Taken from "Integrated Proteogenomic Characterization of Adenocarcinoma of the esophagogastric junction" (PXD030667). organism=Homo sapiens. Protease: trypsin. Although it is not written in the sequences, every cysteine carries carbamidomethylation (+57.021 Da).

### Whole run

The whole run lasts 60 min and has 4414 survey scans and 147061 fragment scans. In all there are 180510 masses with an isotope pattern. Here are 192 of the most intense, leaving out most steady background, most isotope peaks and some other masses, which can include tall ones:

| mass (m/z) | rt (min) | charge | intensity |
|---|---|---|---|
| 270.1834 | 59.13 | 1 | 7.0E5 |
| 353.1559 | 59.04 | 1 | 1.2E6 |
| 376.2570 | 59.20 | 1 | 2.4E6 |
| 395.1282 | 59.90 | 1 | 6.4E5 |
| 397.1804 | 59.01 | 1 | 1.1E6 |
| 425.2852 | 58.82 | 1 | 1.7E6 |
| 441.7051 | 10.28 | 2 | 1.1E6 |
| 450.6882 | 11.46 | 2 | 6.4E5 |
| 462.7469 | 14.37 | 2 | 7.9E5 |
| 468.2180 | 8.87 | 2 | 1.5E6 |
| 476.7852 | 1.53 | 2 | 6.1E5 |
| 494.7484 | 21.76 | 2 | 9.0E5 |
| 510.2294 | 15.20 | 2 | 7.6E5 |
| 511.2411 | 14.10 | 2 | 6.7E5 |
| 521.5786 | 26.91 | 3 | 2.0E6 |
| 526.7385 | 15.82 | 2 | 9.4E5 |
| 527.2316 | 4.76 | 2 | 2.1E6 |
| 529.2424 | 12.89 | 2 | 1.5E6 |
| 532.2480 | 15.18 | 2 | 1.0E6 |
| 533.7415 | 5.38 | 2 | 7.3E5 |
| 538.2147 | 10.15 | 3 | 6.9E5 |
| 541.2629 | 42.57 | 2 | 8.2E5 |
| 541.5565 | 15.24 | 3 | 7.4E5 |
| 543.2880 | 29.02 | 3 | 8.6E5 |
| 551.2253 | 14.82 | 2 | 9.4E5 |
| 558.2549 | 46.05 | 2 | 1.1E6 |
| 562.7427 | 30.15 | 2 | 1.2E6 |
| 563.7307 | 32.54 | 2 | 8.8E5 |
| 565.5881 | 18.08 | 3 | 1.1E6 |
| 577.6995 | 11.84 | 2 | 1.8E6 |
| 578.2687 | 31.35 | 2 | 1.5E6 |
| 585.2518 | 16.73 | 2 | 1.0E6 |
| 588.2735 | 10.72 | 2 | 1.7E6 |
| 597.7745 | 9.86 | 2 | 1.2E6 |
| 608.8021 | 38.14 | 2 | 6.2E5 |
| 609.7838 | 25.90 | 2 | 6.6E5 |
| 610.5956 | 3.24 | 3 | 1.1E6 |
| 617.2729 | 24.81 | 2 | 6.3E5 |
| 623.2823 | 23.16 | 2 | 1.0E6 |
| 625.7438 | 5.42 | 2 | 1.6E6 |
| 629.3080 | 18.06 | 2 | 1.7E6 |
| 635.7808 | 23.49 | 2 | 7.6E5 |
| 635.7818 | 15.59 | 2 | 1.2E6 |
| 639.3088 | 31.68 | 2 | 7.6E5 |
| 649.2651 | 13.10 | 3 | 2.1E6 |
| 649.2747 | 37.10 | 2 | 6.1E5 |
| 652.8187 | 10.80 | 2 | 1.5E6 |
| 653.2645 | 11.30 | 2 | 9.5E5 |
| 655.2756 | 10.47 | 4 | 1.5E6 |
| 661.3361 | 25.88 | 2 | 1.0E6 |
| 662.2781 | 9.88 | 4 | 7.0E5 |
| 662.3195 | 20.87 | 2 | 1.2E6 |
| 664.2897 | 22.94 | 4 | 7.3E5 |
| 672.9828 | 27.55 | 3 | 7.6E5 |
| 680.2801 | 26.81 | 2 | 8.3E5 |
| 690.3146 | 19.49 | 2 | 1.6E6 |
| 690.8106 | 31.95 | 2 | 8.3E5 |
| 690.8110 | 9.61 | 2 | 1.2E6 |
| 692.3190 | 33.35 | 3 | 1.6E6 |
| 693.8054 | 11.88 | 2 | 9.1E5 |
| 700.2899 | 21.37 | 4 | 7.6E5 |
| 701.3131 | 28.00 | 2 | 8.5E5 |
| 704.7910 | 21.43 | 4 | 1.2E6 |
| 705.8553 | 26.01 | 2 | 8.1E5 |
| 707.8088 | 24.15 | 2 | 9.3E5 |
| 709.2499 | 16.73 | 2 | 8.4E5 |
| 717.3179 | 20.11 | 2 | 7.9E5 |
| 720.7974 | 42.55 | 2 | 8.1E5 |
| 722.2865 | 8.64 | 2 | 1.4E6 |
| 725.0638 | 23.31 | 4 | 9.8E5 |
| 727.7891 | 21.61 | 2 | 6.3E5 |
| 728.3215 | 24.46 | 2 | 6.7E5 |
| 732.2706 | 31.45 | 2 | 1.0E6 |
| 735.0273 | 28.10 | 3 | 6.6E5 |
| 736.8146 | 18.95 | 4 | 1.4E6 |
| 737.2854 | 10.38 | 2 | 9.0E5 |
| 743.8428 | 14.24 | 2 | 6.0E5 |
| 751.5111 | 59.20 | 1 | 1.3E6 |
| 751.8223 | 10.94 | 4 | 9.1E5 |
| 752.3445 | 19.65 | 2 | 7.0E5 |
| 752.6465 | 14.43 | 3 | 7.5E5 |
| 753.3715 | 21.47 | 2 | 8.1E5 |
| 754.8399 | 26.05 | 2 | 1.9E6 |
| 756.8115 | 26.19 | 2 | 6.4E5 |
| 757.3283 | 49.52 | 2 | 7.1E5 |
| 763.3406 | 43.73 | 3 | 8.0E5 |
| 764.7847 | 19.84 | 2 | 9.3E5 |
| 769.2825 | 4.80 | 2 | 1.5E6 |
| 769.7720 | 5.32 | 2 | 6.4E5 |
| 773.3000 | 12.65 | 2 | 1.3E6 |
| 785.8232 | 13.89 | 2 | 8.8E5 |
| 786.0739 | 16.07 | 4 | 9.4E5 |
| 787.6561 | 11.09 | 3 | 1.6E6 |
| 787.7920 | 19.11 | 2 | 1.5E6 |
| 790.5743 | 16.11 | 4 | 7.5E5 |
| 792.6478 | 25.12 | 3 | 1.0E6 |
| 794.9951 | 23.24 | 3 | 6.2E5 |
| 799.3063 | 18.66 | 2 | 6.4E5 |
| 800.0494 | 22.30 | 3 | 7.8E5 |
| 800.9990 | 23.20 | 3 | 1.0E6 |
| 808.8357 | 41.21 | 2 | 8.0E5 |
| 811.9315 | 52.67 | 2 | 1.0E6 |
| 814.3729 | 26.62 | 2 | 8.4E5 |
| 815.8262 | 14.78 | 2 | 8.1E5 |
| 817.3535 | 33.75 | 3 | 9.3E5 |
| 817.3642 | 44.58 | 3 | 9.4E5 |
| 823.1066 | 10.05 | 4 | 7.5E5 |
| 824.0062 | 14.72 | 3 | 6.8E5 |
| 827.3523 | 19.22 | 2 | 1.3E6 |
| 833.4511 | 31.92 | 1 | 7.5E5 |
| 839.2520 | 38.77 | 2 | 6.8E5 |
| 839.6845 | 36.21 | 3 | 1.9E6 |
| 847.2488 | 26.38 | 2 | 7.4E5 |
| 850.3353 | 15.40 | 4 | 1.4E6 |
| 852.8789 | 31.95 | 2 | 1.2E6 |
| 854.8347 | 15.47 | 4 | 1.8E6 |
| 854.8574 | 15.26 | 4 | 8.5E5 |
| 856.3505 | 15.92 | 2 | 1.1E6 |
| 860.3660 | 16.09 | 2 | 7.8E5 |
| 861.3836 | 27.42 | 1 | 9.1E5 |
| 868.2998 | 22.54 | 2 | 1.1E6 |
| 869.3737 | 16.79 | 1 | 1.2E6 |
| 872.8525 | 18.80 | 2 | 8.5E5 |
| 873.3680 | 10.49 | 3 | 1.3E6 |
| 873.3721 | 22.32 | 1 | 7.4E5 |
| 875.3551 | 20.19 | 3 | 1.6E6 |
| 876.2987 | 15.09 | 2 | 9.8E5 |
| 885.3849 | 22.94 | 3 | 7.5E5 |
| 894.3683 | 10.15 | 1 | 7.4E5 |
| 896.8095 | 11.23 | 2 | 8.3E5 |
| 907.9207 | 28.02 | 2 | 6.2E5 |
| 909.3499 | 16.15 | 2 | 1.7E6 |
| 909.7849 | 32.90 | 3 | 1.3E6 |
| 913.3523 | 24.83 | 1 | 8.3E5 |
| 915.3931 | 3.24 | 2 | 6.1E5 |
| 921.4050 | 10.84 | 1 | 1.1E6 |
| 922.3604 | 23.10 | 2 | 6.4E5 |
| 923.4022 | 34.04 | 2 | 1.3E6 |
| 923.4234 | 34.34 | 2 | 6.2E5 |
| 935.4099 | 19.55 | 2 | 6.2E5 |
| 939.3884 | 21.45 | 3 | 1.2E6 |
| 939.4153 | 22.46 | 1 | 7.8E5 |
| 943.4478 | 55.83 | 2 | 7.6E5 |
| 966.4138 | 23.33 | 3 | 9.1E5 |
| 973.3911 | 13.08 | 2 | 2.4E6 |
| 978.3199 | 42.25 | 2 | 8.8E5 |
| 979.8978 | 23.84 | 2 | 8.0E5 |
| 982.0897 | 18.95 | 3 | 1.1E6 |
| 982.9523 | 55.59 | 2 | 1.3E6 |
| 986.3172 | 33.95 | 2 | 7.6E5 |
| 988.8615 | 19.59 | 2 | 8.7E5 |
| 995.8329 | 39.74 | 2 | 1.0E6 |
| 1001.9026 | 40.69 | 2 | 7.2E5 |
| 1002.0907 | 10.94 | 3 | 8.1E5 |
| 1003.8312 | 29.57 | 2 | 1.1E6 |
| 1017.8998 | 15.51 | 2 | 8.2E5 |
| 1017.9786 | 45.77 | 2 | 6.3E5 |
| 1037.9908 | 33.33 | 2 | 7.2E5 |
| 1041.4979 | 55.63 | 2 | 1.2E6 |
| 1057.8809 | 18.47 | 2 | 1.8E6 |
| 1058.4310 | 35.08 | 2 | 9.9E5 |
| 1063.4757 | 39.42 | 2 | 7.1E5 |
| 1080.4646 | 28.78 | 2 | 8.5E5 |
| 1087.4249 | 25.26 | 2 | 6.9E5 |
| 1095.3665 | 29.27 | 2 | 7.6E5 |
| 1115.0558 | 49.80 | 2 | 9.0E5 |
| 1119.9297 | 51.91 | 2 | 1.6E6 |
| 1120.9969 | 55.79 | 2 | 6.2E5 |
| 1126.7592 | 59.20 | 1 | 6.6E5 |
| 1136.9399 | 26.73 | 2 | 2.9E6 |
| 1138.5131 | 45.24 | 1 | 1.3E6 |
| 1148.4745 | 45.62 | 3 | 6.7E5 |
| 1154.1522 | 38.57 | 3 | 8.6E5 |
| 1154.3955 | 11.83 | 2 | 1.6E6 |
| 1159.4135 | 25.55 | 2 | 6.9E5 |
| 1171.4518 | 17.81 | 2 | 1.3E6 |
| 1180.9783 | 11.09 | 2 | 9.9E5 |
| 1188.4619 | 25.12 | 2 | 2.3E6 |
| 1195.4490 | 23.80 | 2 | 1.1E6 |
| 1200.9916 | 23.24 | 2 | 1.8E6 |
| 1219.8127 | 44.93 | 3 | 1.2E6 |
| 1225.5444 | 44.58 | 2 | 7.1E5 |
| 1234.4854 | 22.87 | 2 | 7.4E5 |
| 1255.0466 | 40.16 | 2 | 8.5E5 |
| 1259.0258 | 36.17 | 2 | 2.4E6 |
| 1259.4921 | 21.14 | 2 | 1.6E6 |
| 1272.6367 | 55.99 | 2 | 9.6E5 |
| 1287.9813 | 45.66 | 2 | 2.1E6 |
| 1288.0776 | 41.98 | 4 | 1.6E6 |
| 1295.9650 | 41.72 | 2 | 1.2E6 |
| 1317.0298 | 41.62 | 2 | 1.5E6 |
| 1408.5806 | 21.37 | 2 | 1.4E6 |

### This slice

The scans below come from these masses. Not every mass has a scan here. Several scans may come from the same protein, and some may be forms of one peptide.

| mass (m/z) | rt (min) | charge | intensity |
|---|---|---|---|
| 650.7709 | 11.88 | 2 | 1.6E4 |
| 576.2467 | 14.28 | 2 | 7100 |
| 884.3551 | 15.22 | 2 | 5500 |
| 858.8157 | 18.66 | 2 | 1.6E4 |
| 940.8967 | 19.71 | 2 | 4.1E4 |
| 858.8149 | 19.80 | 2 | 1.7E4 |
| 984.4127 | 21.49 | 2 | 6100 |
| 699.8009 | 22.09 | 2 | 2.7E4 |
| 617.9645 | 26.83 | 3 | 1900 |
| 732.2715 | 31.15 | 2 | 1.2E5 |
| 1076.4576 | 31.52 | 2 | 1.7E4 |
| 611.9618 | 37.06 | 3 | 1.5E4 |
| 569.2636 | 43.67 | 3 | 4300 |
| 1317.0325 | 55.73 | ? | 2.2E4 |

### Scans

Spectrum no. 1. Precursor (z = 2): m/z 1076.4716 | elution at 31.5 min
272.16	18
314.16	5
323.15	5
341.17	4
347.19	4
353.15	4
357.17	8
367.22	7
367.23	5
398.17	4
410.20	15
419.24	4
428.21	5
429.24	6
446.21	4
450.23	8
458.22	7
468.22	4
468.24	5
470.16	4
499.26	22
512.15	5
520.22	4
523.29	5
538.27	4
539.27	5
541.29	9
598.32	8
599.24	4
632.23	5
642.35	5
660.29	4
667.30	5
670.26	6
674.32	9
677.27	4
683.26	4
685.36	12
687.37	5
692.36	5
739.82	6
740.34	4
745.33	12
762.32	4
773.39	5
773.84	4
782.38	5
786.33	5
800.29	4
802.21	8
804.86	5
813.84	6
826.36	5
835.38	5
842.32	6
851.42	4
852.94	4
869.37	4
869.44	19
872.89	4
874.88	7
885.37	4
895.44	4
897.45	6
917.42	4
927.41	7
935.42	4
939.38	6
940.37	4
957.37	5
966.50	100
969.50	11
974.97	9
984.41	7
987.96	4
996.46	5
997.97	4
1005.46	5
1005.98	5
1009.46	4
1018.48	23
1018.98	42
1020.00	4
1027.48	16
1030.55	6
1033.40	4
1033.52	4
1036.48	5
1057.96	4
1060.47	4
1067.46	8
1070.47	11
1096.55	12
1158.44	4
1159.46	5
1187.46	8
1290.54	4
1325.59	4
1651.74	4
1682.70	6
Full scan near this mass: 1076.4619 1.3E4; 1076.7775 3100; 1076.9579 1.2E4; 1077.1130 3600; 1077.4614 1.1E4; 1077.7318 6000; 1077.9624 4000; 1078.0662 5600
What each peak is:
* 499.26 = y(5)
* 598.32 = y(6)
* 685.36 = y(7)
* 869.44 = y(9)
* 966.50 = y(10)
* 1325.59 = y(13)
* 984.41 = y(19) 2+
* 272.16 = b(3)
* 851.42 = y(9)-H2O
* 539.27 = y(11)-H2O 2+
* 935.42 = y(19)-H3PO4 2+
* 367.23 = b(4)-H2O
* 541.29 = b(6)-H3PO4
* 642.35 = b(7)-H3PO4
* 1027.48 = p-H3PO4 2+
* 1067.46 = p-H2O 2+
* 458.22 = int. PSSVS
* 468.24 = int. PPSSV
Interpretation: ALSLSS[Phospho]TSDDEPPSSVSHGAK, probability 0.40 or ALSLSSTS[Phospho]DDEPPSSVSHGAK, probability 0.30 or ALSLS[Phospho]STSDDEPPSSVSHGAK, probability 0.20 or ALSLSST[Phospho]SDDEPPSSVSHGAK, probability 0.15
Localization is not certain.
From: Cap-specific mRNA (nucleoside-2'-O-)-methyltransferase 1 (CMTR1, Q8N1G2)

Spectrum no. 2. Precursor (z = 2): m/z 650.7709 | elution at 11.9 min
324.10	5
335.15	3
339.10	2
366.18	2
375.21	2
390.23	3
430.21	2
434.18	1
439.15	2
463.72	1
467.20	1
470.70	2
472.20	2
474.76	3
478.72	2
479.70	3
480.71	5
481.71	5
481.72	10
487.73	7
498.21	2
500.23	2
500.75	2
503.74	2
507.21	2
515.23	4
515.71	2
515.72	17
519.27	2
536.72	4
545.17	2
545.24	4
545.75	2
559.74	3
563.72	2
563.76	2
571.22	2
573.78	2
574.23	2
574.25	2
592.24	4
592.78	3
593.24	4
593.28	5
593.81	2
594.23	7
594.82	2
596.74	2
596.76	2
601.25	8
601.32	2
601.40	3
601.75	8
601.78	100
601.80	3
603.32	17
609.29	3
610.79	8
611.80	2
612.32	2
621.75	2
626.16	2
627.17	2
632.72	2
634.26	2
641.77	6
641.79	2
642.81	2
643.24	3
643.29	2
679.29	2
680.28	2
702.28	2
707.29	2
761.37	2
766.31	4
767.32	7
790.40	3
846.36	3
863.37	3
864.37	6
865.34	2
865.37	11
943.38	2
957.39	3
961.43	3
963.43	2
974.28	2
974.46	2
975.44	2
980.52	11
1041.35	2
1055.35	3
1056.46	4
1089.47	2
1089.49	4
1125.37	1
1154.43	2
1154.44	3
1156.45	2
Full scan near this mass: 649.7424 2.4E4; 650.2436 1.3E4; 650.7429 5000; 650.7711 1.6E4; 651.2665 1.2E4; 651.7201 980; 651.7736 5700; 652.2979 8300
What each peak is:
* 390.23 = y(4)
* 519.27 = y(5)
* 790.40 = y(7)
* 957.39 = y(8)
* 536.72 = y(9) 2+
* 594.23 = y(10) 2+
* 626.16 = b(5)
* 1055.35 = b(9)
* 1154.44 = b(10)
* 430.21 = y(8)-H3PO4 2+
* 470.70 = y(8)-NH3 2+
* 974.46 = y(9)-H3PO4
* 487.73 = y(9)-H3PO4 2+
* 1089.49 = y(10)-H3PO4
* 545.24 = y(10)-H3PO4 2+
* 1056.46 = b(10)-H3PO4
* 601.78 = p-H3PO4 2+
* 641.77 = p-H2O 2+
Interpretation: LDDS[Phospho]DREGSVK, probability 0.99
From: Interferon-induced protein with tetratricopeptide repeats 5 (IFIT5, Q13325)

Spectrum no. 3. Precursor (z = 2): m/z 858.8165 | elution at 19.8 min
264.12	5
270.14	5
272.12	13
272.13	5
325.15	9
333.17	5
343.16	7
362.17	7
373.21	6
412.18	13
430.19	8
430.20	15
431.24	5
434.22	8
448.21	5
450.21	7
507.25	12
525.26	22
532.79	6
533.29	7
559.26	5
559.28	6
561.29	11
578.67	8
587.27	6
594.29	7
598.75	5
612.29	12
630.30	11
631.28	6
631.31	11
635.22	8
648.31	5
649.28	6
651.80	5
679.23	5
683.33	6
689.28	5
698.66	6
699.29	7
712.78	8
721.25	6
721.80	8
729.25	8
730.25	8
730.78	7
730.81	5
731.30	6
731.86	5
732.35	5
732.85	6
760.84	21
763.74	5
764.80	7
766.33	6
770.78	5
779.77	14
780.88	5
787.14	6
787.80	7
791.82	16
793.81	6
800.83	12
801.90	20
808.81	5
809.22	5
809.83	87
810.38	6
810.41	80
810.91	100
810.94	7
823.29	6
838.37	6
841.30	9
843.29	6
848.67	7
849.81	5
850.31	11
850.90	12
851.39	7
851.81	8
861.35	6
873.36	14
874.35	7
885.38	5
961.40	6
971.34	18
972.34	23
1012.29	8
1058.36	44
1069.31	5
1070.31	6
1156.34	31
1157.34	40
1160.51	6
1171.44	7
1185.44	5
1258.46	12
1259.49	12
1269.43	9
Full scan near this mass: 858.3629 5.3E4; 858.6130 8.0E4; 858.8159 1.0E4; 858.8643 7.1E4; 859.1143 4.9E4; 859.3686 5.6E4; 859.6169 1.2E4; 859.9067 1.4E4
What each peak is:
* 333.17 = y(3)
* 434.22 = y(4)
* 730.25 = y(6)
* 1012.29 = y(8)
* 1069.31 = y(9)
* 1156.34 = y(10)
* 578.67 = y(10) 2+
* 1269.43 = y(11)
* 635.22 = y(11) 2+
* 729.25 = y(13) 2+
* 779.77 = y(14) 2+
* 823.29 = y(15) 2+
* 561.29 = b(6)
* 648.31 = b(7)
* 971.34 = y(9)-H3PO4
* 1058.36 = y(10)-H3PO4
* 1171.44 = y(11)-H3PO4
* 1258.46 = y(12)-H3PO4
* 730.78 = y(14)-H3PO4 2+
* 770.78 = y(14)-H2O 2+
* 343.16 = b(4)-H2O
* 430.20 = b(5)-H2O
* 630.30 = b(7)-H2O
* 533.29 = a(6)
* 809.83 = p-H3PO4 2+
* 849.81 = p-H2O 2+
* 1070.31 = y(9) 13C
* 1157.34 = y(10) 13C
Interpretation: ASTTSLSGS[Phospho]DS[Phospho]ETEGK, probability 0.90 or ASTTSLSGS[Phospho]DSET[Phospho]EGK, probability 0.05
Localization is not certain.
From: Cap-specific mRNA (nucleoside-2'-O-)-methyltransferase 1 (CMTR1, Q8N1G2)

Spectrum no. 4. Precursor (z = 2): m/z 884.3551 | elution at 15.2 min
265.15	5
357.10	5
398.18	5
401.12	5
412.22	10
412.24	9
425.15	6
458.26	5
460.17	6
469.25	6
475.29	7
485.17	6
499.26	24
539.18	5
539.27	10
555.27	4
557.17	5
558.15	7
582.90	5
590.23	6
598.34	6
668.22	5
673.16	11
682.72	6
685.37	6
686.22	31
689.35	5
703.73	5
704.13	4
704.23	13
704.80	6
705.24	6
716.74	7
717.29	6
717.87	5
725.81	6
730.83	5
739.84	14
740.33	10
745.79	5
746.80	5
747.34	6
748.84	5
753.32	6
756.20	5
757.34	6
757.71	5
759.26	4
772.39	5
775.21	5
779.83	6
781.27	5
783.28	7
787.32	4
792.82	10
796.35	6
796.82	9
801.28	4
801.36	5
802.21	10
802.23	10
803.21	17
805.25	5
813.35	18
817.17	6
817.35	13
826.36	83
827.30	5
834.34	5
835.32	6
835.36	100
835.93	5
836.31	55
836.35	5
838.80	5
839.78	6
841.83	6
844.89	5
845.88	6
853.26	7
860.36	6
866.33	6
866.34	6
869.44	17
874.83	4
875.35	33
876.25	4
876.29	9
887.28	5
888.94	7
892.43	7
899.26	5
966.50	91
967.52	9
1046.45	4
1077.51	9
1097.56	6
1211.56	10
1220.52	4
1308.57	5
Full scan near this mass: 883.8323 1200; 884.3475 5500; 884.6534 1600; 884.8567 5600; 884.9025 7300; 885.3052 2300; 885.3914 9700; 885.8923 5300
What each peak is:
* 412.24 = y(4)
* 499.26 = y(5)
* 685.37 = y(7)
* 772.39 = y(8)
* 869.44 = y(9)
* 966.50 = y(10)
* 757.34 = y(15) 2+
* 558.15 = b(5)
* 673.16 = b(6)
* 802.21 = b(7)
* 899.26 = b(8)
* 539.27 = y(11)-H2O 2+
* 1308.57 = y(13)-NH3
* 748.84 = y(15)-NH3 2+
* 460.17 = b(5)-H3PO4
* 704.23 = b(7)-H3PO4
* 801.28 = b(8)-H3PO4
* 835.36 = p-H3PO4 2+
* 875.35 = p-H2O 2+
* 555.27 = int. PPSSVS
Interpretation: S[Phospho]STSDDEPPSSVSHGAK, probability 0.45 or SS[Phospho]TSDDEPPSSVSHGAK, probability 0.30 or SSTS[Phospho]DDEPPSSVSHGAK, probability 0.20
Localization is not certain.
From: Cap-specific mRNA (nucleoside-2'-O-)-methyltransferase 1 (CMTR1, Q8N1G2)

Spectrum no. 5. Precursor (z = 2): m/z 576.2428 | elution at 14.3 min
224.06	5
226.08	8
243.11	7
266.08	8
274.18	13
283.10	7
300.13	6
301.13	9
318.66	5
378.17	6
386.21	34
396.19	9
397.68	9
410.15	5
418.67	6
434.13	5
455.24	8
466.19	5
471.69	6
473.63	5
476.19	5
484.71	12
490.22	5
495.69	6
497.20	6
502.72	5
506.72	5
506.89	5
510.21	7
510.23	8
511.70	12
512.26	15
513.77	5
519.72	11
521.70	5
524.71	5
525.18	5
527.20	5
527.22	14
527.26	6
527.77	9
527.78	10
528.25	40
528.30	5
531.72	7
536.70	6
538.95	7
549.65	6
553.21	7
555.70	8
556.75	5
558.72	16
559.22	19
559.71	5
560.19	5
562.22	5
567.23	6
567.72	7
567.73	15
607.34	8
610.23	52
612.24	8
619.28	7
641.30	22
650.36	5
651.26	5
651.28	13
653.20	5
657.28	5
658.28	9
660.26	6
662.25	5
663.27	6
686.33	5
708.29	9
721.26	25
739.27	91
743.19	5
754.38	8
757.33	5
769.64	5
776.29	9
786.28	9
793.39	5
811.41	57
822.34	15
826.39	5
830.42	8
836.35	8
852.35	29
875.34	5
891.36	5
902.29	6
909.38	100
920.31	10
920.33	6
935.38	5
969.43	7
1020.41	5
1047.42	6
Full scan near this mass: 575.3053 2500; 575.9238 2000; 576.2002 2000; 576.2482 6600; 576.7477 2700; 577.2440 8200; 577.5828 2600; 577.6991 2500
What each peak is:
* 386.21 = y(4)
* 553.21 = y(5)
* 610.23 = y(6)
* 739.27 = y(7)
* 852.35 = y(8)
* 909.38 = y(9)
* 243.11 = b(2)
* 300.13 = b(3)
* 920.33 = b(9)
* 512.26 = y(6)-H3PO4
* 641.30 = y(7)-H3PO4
* 721.26 = y(7)-H2O
* 754.38 = y(8)-H3PO4
* 811.41 = y(9)-H3PO4
* 891.36 = y(9)-H2O
* 1020.41 = y(10)-NH3
* 510.21 = y(10)-H2O 2+
* 226.08 = b(2)-NH3
* 283.10 = b(3)-NH3
* 396.19 = b(4)-NH3
* 527.26 = p-H3PO4 2+
* 567.23 = p-H2O 2+
* 567.73 = p-NH3 2+
Interpretation: NQGIEGS[Phospho]PGGR, probability 0.99
From: Coiled-coil domain-containing protein 9B (CCDC9B, Q6ZUT6)

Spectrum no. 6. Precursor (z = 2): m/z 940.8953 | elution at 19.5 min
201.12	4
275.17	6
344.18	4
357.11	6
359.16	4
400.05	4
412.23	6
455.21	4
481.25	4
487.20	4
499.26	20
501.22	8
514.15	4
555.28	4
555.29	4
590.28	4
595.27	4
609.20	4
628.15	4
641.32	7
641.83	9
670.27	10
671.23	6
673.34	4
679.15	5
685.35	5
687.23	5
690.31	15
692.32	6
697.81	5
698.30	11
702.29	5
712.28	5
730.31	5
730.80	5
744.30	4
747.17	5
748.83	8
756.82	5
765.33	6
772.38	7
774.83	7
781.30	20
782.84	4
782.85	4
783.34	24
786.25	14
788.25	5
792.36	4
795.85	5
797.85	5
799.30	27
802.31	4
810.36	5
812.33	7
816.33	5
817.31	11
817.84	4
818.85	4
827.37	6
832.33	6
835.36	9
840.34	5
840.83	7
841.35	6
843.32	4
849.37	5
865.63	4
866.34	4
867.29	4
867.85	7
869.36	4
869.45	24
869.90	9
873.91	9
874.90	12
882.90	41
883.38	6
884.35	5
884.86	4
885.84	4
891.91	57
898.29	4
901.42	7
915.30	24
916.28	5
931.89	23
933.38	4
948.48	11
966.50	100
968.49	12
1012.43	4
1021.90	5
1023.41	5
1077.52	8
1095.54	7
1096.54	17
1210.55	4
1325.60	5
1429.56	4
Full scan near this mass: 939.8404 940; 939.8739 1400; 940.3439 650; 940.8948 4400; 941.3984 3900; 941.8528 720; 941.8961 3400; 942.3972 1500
What each peak is:
* 275.17 = y(3)
* 412.23 = y(4)
* 499.26 = y(5)
* 685.35 = y(7)
* 772.38 = y(8)
* 869.45 = y(9)
* 966.50 = y(10)
* 1095.54 = y(11)
* 1325.60 = y(13)
* 840.83 = y(16) 2+
* 884.35 = y(17) 2+
* 201.12 = b(2)
* 671.23 = b(6)
* 786.25 = b(7)
* 915.30 = b(8)
* 832.33 = b(16) 2+
* 867.85 = b(17) 2+
* 481.25 = y(5)-H2O
* 948.48 = y(10)-H2O
* 1077.52 = y(11)-H2O
* 697.81 = y(14)-H3PO4 2+
* 835.36 = y(17)-H3PO4 2+
* 817.31 = b(8)-H3PO4
* 783.34 = b(16)-H3PO4 2+
* 818.85 = b(17)-H3PO4 2+
* 891.91 = p-H3PO4 2+
* 931.89 = p-H2O 2+
* 555.28 = int. PPSSVS
Interpretation: LSSTS[Phospho]DDEPPSSVSHGAK, probability 0.80 or LSS[Phospho]TSDDEPPSSVSHGAK, probability 0.15 or LSST[Phospho]SDDEPPSSVSHGAK, probability 0.05
Localization is not certain.
From: Cap-specific mRNA (nucleoside-2'-O-)-methyltransferase 1 (CMTR1, Q8N1G2)

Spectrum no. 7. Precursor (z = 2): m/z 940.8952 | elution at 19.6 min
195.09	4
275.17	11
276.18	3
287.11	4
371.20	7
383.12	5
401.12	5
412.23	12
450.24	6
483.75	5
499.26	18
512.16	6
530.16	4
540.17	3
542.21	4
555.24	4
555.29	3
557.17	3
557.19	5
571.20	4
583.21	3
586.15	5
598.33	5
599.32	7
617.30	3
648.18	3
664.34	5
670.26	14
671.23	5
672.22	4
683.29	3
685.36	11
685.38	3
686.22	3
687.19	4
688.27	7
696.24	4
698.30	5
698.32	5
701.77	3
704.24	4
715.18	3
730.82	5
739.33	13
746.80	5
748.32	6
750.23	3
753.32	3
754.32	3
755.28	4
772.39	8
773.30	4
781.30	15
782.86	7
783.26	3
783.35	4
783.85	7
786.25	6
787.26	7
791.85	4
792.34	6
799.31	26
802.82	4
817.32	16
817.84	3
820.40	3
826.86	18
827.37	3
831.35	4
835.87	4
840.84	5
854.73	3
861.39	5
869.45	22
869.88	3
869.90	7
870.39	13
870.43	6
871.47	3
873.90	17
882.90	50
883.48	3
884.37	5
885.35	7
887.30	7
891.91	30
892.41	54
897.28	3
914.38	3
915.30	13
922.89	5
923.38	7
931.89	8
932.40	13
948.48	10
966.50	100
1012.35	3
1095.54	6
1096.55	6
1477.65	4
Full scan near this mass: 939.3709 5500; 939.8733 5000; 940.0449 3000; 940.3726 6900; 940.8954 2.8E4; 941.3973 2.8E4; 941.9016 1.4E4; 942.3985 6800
What each peak is:
* 275.17 = y(3)
* 412.23 = y(4)
* 499.26 = y(5)
* 598.33 = y(6)
* 685.36 = y(7)
* 772.39 = y(8)
* 869.45 = y(9)
* 966.50 = y(10)
* 483.75 = y(10) 2+
* 1095.54 = y(11)
* 746.80 = y(14) 2+
* 840.84 = y(16) 2+
* 671.23 = b(6)
* 786.25 = b(7)
* 915.30 = b(8)
* 1012.35 = b(9)
* 948.48 = y(10)-H2O
* 791.85 = y(16)-H3PO4 2+
* 371.20 = b(4)-H2O
* 688.27 = b(7)-H3PO4
* 817.32 = b(8)-H3PO4
* 897.28 = b(8)-H2O
* 914.38 = b(9)-H3PO4
* 887.30 = a(8)
* 891.91 = p-H3PO4 2+
* 931.89 = p-H2O 2+
* 932.40 = p-NH3 2+
* 792.34 = y(16)-H3PO4 2+ 13C
* 892.41 = p-H3PO4 2+ 13C
* 1096.55 = y(11) 13C
Interpretation: LSSTS[Phospho]DDEPPSSVSHGAK, probability 0.90 or LSST[Phospho]SDDEPPSSVSHGAK, probability 0.10
Localization is not certain.
From: Cap-specific mRNA (nucleoside-2'-O-)-methyltransferase 1 (CMTR1, Q8N1G2)

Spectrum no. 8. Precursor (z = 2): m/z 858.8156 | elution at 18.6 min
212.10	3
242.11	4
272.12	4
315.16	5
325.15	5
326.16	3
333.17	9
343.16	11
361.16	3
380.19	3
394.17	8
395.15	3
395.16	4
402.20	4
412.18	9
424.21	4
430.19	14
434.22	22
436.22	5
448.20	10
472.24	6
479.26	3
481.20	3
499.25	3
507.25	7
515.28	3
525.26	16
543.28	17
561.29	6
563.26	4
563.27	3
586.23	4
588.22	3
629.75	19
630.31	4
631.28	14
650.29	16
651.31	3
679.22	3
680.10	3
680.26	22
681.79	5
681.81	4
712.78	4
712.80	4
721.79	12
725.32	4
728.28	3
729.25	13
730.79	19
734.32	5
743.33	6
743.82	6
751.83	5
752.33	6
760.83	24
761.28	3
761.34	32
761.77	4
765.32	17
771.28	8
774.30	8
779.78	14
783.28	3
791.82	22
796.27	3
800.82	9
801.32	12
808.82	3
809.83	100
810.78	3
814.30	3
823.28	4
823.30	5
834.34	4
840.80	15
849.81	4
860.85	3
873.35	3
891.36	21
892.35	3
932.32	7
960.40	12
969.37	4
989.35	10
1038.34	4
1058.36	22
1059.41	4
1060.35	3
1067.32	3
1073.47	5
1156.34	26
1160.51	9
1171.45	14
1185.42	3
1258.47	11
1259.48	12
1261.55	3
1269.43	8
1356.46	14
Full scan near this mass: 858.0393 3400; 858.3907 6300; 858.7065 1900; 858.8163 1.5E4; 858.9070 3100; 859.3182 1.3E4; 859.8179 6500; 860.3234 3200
Same precursor as scan 3. A modification may sit on another residue here, which would move the fragments between the two sites. The peaks in common include scan 3's b(6), y(3), y(4), y(10), y(11), y(13) 2+, y(14) 2+ and y(15) 2+.
What each peak is:
* 333.17 = y(3)
* 434.22 = y(4)
* 563.27 = y(5)
* 650.29 = y(6)
* 765.32 = y(7)
* 932.32 = y(8)
* 989.35 = y(9)
* 1156.34 = y(10)
* 1269.43 = y(11)
* 1356.46 = y(12)
* 729.25 = y(13) 2+
* 779.78 = y(14) 2+
* 823.30 = y(15) 2+
* 448.20 = b(5)
* 561.29 = b(6)
* 728.28 = b(7)
* 1067.32 = b(10)
* 315.16 = y(3)-H2O
* 834.34 = y(8)-H3PO4
* 891.36 = y(9)-H3PO4
* 1058.36 = y(10)-H3PO4
* 1171.45 = y(11)-H3PO4
* 586.23 = y(11)-H3PO4 2+
* 1258.47 = y(12)-H3PO4
* 629.75 = y(12)-H3PO4 2+
* 680.26 = y(13)-H3PO4 2+
* 730.79 = y(14)-H3PO4 2+
* 771.28 = y(14)-NH3 2+
* 774.30 = y(15)-H3PO4 2+
* 814.30 = y(15)-H2O 2+
* 242.11 = b(3)-H2O
* 343.16 = b(4)-H2O
* 430.19 = b(5)-H2O
* 543.28 = b(6)-H2O
* 630.31 = b(7)-H3PO4
* 969.37 = b(10)-H3PO4
* 1185.42 = b(12)-H3PO4
* 809.83 = p-H3PO4 2+
* 849.81 = p-H2O 2+
* 1259.48 = y(12)-H3PO4 13C
Interpretation: ASTTSLS[Phospho]GS[Phospho]DSETEGK, probability 0.99
From: Cap-specific mRNA (nucleoside-2'-O-)-methyltransferase 1 (CMTR1, Q8N1G2)

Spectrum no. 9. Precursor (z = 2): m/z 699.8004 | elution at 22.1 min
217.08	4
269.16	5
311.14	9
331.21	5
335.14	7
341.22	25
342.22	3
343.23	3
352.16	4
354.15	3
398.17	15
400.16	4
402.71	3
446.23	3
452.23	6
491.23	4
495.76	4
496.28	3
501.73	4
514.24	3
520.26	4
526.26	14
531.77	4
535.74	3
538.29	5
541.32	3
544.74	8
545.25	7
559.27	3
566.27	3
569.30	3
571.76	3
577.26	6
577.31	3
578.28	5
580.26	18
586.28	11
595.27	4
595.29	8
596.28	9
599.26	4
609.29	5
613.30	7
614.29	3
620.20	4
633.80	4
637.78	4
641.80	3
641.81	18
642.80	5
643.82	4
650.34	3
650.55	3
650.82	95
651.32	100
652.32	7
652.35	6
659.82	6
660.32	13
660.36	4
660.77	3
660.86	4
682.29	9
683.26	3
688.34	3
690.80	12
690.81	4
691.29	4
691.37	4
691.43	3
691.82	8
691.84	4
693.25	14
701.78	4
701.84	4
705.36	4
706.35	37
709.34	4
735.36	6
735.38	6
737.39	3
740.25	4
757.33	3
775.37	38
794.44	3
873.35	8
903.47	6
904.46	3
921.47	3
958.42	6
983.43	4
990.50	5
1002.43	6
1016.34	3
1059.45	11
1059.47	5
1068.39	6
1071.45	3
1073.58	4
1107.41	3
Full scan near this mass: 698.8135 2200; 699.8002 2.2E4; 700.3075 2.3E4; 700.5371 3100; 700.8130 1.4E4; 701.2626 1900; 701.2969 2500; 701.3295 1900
What each peak is: nothing assigned
Interpretation: unassigned

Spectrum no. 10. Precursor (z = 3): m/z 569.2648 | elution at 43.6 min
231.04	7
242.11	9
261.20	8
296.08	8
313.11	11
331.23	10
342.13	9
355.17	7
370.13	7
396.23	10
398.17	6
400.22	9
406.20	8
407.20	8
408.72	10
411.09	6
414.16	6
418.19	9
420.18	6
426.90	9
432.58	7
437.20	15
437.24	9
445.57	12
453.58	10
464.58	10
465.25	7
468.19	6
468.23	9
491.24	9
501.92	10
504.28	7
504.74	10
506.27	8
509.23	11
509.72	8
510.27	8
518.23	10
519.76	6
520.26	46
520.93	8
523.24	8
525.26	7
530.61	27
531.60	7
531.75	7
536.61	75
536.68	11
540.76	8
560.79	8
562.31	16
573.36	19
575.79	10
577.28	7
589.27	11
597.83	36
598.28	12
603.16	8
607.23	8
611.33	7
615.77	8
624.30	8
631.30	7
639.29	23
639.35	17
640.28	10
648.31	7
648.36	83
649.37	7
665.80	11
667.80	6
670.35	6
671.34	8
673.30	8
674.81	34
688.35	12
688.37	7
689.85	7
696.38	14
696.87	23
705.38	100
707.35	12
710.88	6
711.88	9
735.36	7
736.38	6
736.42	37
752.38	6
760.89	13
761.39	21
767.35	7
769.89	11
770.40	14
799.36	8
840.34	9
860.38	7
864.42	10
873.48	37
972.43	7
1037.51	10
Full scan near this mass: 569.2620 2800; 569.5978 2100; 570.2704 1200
What each peak is:
* 331.23 = y(3)
* 573.36 = y(5)
* 736.42 = y(6)
* 873.48 = y(7)
* 437.24 = y(7) 2+
* 562.31 = y(9) 2+
* 597.83 = y(10) 2+
* 648.36 = y(11) 2+
* 432.58 = y(11) 3+
* 705.38 = y(12) 2+
* 769.89 = y(13) 2+
* 411.09 = b(3)
* 639.35 = y(11)-H2O 2+
* 696.38 = y(12)-H2O 2+
* 696.87 = y(12)-NH3 2+
* 760.89 = y(13)-H2O 2+
* 761.39 = y(13)-NH3 2+
* 313.11 = b(3)-H3PO4
* 414.16 = b(4)-H3PO4
* 598.28 = b(6)-H3PO4
* 735.36 = b(7)-H3PO4
* 518.23 = b(9)-H3PO4 2+
* 639.29 = b(11)-H3PO4 2+
* 674.81 = b(12)-H3PO4 2+
* 536.61 = p-H3PO4 3+
* 400.22 = int. NTAI
* 770.40 = y(13) 2+ 13C
Interpretation: S[Phospho]ENTAIHHYLEALK, probability 0.95
From: Interferon-induced protein with tetratricopeptide repeats 5 (IFIT5, Q13325)

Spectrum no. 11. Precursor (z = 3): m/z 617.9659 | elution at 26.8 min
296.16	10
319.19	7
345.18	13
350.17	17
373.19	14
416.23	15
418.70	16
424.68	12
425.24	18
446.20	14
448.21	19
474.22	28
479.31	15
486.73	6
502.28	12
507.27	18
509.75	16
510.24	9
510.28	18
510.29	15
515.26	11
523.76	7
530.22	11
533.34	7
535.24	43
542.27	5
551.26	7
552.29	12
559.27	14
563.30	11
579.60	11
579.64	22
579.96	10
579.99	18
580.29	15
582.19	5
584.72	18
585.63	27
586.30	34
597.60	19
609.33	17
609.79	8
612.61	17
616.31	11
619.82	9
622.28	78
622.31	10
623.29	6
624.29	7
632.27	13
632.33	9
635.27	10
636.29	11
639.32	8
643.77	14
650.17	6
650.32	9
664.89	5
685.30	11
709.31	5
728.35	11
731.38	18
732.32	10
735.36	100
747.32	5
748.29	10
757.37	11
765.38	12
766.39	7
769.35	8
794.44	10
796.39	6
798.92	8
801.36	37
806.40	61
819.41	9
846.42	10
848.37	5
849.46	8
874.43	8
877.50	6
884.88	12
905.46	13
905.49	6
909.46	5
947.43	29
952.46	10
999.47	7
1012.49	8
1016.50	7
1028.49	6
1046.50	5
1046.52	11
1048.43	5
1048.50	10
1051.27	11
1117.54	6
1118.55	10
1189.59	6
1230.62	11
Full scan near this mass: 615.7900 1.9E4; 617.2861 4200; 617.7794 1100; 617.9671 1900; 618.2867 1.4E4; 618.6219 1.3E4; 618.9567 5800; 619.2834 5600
What each peak is:
* 448.21 = y(4)
* 535.24 = y(5)
* 622.28 = y(6)
* 735.36 = y(7)
* 806.40 = y(8)
* 905.46 = y(9)
* 616.31 = y(12) 2+
* 551.26 = y(15) 3+
* 947.43 = b(8)
* 474.22 = b(8) 2+
* 1046.50 = b(9)
* 523.76 = b(9) 2+
* 1117.54 = b(10)
* 559.27 = b(10) 2+
* 1230.62 = b(11)
* 1016.50 = y(10)-NH3
* 801.36 = b(7)-H2O
* 849.46 = b(8)-H3PO4
* 425.24 = b(8)-H3PO4 2+
* 1028.49 = b(9)-H2O
* 510.29 = b(10)-H3PO4 2+
* 650.32 = b(12)-H2O 2+
* 296.16 = int. PPT
Interpretation: VTRS[Phospho]PPTQVAISSDSAR, probability 0.80 or VT[Phospho]RSPPTQVAISSDSAR, probability 0.05
Localization is not certain.
From: Coiled-coil domain-containing protein 9B (CCDC9B, Q6ZUT6)

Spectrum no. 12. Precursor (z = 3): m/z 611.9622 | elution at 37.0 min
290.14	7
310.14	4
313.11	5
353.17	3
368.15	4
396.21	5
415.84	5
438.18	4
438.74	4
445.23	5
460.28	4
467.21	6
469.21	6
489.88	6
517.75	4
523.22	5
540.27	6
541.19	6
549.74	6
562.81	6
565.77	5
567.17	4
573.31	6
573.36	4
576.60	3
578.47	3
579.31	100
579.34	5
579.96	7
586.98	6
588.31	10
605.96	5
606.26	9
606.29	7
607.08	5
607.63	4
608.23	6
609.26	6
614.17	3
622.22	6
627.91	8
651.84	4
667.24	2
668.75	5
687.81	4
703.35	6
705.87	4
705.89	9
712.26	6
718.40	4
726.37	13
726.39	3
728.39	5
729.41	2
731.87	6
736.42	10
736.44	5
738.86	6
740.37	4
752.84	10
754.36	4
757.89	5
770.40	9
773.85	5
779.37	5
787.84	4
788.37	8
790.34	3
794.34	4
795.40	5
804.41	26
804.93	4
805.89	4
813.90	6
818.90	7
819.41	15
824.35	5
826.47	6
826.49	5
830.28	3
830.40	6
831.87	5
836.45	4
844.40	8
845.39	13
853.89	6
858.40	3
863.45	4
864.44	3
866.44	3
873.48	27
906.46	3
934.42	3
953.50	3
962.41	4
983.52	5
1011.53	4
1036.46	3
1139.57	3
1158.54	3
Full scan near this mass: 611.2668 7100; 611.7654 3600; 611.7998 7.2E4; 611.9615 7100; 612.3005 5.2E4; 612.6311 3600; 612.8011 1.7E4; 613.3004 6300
Against scan 10, this peptide measures about 128.09 Da heavier. Recurring here: scan 10's y(5), y(6) and y(7).
What each peak is:
* 460.28 = y(4)
* 573.36 = y(5)
* 736.42 = y(6)
* 873.48 = y(7)
* 824.35 = b(7)
* 549.74 = b(9) 2+
* 687.81 = b(11) 2+
* 787.84 = b(13) 2+
* 844.40 = b(14) 2+
* 804.41 = y(14)-H3PO4 2+
* 622.22 = b(5)-H2O
* 726.39 = b(7)-H3PO4
* 863.45 = b(8)-H3PO4
* 703.35 = b(12)-H3PO4 2+
* 738.86 = b(13)-H3PO4 2+
* 795.40 = b(14)-H3PO4 2+
* 579.31 = p-H3PO4 3+
* 605.96 = p-H2O 3+
* 606.29 = p-NH3 3+
* 438.18 = int. HHY
Interpretation: KS[Phospho]ENTAIHHYLEALK, probability 0.80 or KSENT[Phospho]AIHHYLEALK, probability 0.15
Localization is not certain.
From: Interferon-induced protein with tetratricopeptide repeats 5 (IFIT5, Q13325)

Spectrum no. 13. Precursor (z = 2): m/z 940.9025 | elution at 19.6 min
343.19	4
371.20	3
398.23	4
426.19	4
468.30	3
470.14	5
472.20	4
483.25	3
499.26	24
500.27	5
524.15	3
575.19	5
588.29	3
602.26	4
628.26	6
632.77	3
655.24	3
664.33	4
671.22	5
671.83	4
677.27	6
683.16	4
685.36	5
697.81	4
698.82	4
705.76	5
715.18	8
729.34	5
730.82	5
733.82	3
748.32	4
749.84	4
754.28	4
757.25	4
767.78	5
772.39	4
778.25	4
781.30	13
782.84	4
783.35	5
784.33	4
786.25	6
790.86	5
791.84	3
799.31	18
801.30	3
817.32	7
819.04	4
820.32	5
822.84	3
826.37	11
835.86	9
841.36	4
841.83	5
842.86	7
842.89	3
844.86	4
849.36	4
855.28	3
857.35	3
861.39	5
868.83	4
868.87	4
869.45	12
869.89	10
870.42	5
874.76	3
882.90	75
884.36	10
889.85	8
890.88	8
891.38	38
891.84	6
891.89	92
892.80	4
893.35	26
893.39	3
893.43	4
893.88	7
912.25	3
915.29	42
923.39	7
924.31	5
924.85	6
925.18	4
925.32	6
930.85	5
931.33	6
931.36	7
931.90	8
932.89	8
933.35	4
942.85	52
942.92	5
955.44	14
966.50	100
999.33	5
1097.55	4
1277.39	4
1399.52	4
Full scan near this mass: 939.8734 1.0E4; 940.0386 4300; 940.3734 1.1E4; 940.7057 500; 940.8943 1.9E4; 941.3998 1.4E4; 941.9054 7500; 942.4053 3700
The same precursor as scan 7 and at about the same time. Recurring here: scan 7's b(6), b(7), b(8), y(5), y(7), y(8), y(9) and y(10).
What each peak is:
* 499.26 = y(5)
* 685.36 = y(7)
* 772.39 = y(8)
* 869.45 = y(9)
* 966.50 = y(10)
* 884.36 = y(17) 2+
* 671.22 = b(6)
* 786.25 = b(7)
* 915.29 = b(8)
* 697.81 = y(14)-H3PO4 2+
* 371.20 = b(4)-H2O
* 817.32 = b(8)-H3PO4
* 783.35 = b(16)-H3PO4 2+
* 891.89 = p-H3PO4 2+
* 931.90 = p-H2O 2+
Interpretation: LSSTS[Phospho]DDEPPSSVSHGAK, probability 0.80 or LSS[Phospho]TSDDEPPSSVSHGAK, probability 0.10
Localization is not certain.
From: Cap-specific mRNA (nucleoside-2'-O-)-methyltransferase 1 (CMTR1, Q8N1G2)

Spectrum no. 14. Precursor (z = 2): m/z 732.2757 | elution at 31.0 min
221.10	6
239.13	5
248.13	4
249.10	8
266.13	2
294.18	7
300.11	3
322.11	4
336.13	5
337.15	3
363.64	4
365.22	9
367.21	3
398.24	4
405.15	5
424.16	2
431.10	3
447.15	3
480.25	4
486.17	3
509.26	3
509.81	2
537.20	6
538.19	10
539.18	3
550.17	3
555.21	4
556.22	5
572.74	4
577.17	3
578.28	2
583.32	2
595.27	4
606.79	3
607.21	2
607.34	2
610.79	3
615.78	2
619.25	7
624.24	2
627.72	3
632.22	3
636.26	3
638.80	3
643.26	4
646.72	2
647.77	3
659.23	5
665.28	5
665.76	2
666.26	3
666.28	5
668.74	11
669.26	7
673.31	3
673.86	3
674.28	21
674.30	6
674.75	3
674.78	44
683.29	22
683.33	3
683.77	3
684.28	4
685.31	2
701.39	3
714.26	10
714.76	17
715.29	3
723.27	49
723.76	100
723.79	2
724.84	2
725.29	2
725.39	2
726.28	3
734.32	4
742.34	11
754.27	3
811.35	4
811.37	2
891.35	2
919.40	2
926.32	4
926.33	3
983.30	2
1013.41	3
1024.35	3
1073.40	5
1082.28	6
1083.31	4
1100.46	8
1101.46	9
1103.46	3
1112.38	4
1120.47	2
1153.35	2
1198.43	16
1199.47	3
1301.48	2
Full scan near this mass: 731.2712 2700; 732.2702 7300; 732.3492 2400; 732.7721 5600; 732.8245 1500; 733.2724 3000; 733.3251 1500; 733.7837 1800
What each peak is:
* 294.18 = y(2)
* 365.22 = y(3)
* 480.25 = y(4)
* 595.27 = y(5)
* 742.34 = y(6)
* 1024.35 = y(8)
* 1198.43 = y(10)
* 555.21 = b(5)
* 550.17 = b(9) 2+
* 659.23 = b(11) 2+
* 811.35 = y(7)-H3PO4
* 1013.41 = y(9)-H3PO4
* 1100.46 = y(10)-H3PO4
* 619.25 = y(11)-H3PO4 2+
* 249.10 = b(2)-NH3
* 336.13 = b(3)-NH3
* 537.20 = b(5)-H2O
* 538.19 = b(5)-NH3
* 624.24 = b(6)-H3PO4
* 1153.35 = b(10)-NH3
* 577.17 = b(10)-NH3 2+
* 683.29 = p-H3PO4 2+
* 723.27 = p-H2O 2+
* 723.76 = p-NH3 2+
* 1101.46 = y(10)-H3PO4 13C
Interpretation: QHSSDS[Phospho]FDDAFK, probability 0.99
From: Cap-specific mRNA (nucleoside-2'-O-)-methyltransferase 1 (CMTR1, Q8N1G2)

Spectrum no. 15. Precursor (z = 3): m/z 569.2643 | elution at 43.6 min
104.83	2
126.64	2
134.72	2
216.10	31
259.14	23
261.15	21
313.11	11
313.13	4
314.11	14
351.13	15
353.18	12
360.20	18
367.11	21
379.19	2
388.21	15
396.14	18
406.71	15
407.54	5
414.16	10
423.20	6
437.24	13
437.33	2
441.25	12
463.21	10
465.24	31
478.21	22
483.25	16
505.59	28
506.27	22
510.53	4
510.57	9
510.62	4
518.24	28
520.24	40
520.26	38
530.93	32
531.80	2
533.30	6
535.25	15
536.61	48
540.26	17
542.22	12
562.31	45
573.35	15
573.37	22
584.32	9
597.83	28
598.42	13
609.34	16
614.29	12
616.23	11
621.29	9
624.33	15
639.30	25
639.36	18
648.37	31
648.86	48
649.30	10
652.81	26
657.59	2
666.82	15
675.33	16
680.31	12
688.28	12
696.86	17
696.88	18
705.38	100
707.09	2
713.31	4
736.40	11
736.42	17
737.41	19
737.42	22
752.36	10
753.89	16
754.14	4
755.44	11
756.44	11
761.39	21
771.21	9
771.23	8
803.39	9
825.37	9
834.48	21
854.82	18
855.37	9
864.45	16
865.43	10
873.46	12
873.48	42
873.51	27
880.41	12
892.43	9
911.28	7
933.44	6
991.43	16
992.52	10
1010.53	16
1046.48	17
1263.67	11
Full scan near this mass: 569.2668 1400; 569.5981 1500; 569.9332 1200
Same precursor as scan 10 and at about the same time. Shared peaks include that scan's y(5), y(6), y(7), y(7) 2+, y(9) 2+, y(10) 2+, y(11) 2+ and y(12) 2+.
What each peak is:
* 573.35 = y(5)
* 736.42 = y(6)
* 873.48 = y(7)
* 437.24 = y(7) 2+
* 1010.53 = y(8)
* 562.31 = y(9) 2+
* 597.83 = y(10) 2+
* 648.37 = y(11) 2+
* 705.38 = y(12) 2+
* 688.28 = b(11) 2+
* 360.20 = y(6)-NH3 2+
* 992.52 = y(8)-H2O
* 639.36 = y(11)-H2O 2+
* 696.88 = y(12)-NH3 2+
* 761.39 = y(13)-NH3 2+
* 313.11 = b(3)-H3PO4
* 414.16 = b(4)-H3PO4
* 518.24 = b(9)-H3PO4 2+
* 639.30 = b(11)-H3PO4 2+
* 536.61 = p-H3PO4 3+
* 388.21 = int. IHH
Interpretation: S[Phospho]ENTAIHHYLEALK, probability 0.99
From: Interferon-induced protein with tetratricopeptide repeats 5 (IFIT5, Q13325)

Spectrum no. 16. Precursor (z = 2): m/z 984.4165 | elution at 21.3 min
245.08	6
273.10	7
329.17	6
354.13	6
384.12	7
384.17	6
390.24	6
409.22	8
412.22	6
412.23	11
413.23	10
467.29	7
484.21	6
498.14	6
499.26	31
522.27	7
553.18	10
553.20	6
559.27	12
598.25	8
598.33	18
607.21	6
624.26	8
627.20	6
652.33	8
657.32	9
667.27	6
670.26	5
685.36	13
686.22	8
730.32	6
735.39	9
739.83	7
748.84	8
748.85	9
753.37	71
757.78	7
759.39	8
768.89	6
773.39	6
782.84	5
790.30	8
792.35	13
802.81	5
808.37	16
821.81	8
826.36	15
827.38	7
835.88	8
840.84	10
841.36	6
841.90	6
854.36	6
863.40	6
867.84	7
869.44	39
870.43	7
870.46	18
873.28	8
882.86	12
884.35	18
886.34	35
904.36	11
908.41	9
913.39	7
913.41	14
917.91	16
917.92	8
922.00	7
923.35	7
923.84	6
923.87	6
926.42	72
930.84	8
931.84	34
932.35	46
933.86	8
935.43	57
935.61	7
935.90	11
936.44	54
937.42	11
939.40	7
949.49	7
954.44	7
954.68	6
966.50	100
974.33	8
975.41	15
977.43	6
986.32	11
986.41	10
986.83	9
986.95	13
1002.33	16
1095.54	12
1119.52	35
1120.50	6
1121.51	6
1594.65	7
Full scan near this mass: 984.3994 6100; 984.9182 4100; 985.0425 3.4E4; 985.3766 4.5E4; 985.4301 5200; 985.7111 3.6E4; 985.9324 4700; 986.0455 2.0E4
What each peak is:
* 412.23 = y(4)
* 499.26 = y(5)
* 598.33 = y(6)
* 685.36 = y(7)
* 869.44 = y(9)
* 966.50 = y(10)
* 1095.54 = y(11)
* 840.84 = y(16) 2+
* 884.35 = y(17) 2+
* 873.28 = b(8)
* 1002.33 = b(9)
* 904.36 = b(9)-H3PO4
* 974.33 = a(9)
* 935.43 = p-H3PO4 2+
* 975.41 = p-H2O 2+
Interpretation: SLSSTS[Phospho]DDEPPSSVSHGAK, probability 0.35 or SLSS[Phospho]TSDDEPPSSVSHGAK, probability 0.20 or SLSST[Phospho]SDDEPPSSVSHGAK, probability 0.10 or S[Phospho]LSSTSDDEPPSSVSHGAK, probability 0.10 or none of these, probability 0.25
Localization is not certain.
From: Cap-specific mRNA (nucleoside-2'-O-)-methyltransferase 1 (CMTR1, Q8N1G2), if the peptide is right

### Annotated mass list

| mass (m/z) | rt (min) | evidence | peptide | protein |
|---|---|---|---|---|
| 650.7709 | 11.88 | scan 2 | LDDS[Phospho]DREGSVK | IFIT5 |
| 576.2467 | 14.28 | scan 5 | NQGIEGS[Phospho]PGGR | CCDC9B |
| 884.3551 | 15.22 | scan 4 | S[Phospho]STSDDEPPSSVSHGAK (site uncertain) | CMTR1 |
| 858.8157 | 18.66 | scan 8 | ASTTSLS[Phospho]GS[Phospho]DSETEGK | CMTR1 |
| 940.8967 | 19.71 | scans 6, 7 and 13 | LSSTS[Phospho]DDEPPSSVSHGAK (site uncertain) | CMTR1 |
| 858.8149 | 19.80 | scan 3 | ASTTSLSGS[Phospho]DS[Phospho]ETEGK (site uncertain) | CMTR1 |
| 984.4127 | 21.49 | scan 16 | SLSSTS[Phospho]DDEPPSSVSHGAK (only a guess) | CMTR1, if the peptide is right |
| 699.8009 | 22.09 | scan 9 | not assigned | - |
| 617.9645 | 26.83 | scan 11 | VTRS[Phospho]PPTQVAISSDSAR (site uncertain) | CCDC9B |
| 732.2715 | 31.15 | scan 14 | QHSSDS[Phospho]FDDAFK | CMTR1 |
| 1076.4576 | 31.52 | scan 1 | ALSLSS[Phospho]TSDDEPPSSVSHGAK (site uncertain) | CMTR1 |
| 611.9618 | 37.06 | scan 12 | KS[Phospho]ENTAIHHYLEALK (site uncertain) | IFIT5 |
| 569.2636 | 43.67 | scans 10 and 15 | S[Phospho]ENTAIHHYLEALK | IFIT5 |
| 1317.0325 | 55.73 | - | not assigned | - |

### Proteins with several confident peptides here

- Scans 1, 3, 4, 6, 7, 8, 13 and 14: 5 peptides of Cap-specific mRNA (nucleoside-2'-O-)-methyltransferase 1 (CMTR1, Q8N1G2). These scans cover residues 24-72 of its 835 residues. Scan 16 may belong here too.
- Scans 2, 10, 12 and 15: 3 peptides of Interferon-induced protein with tetratricopeptide repeats 5 (IFIT5, Q13325). These scans cover residues 187-197 and 391-405 of its 482 residues.
- Scans 5 and 11: 2 peptides of Coiled-coil domain-containing protein 9B (CCDC9B, Q6ZUT6). These scans cover residues 187-214 of its 534 residues.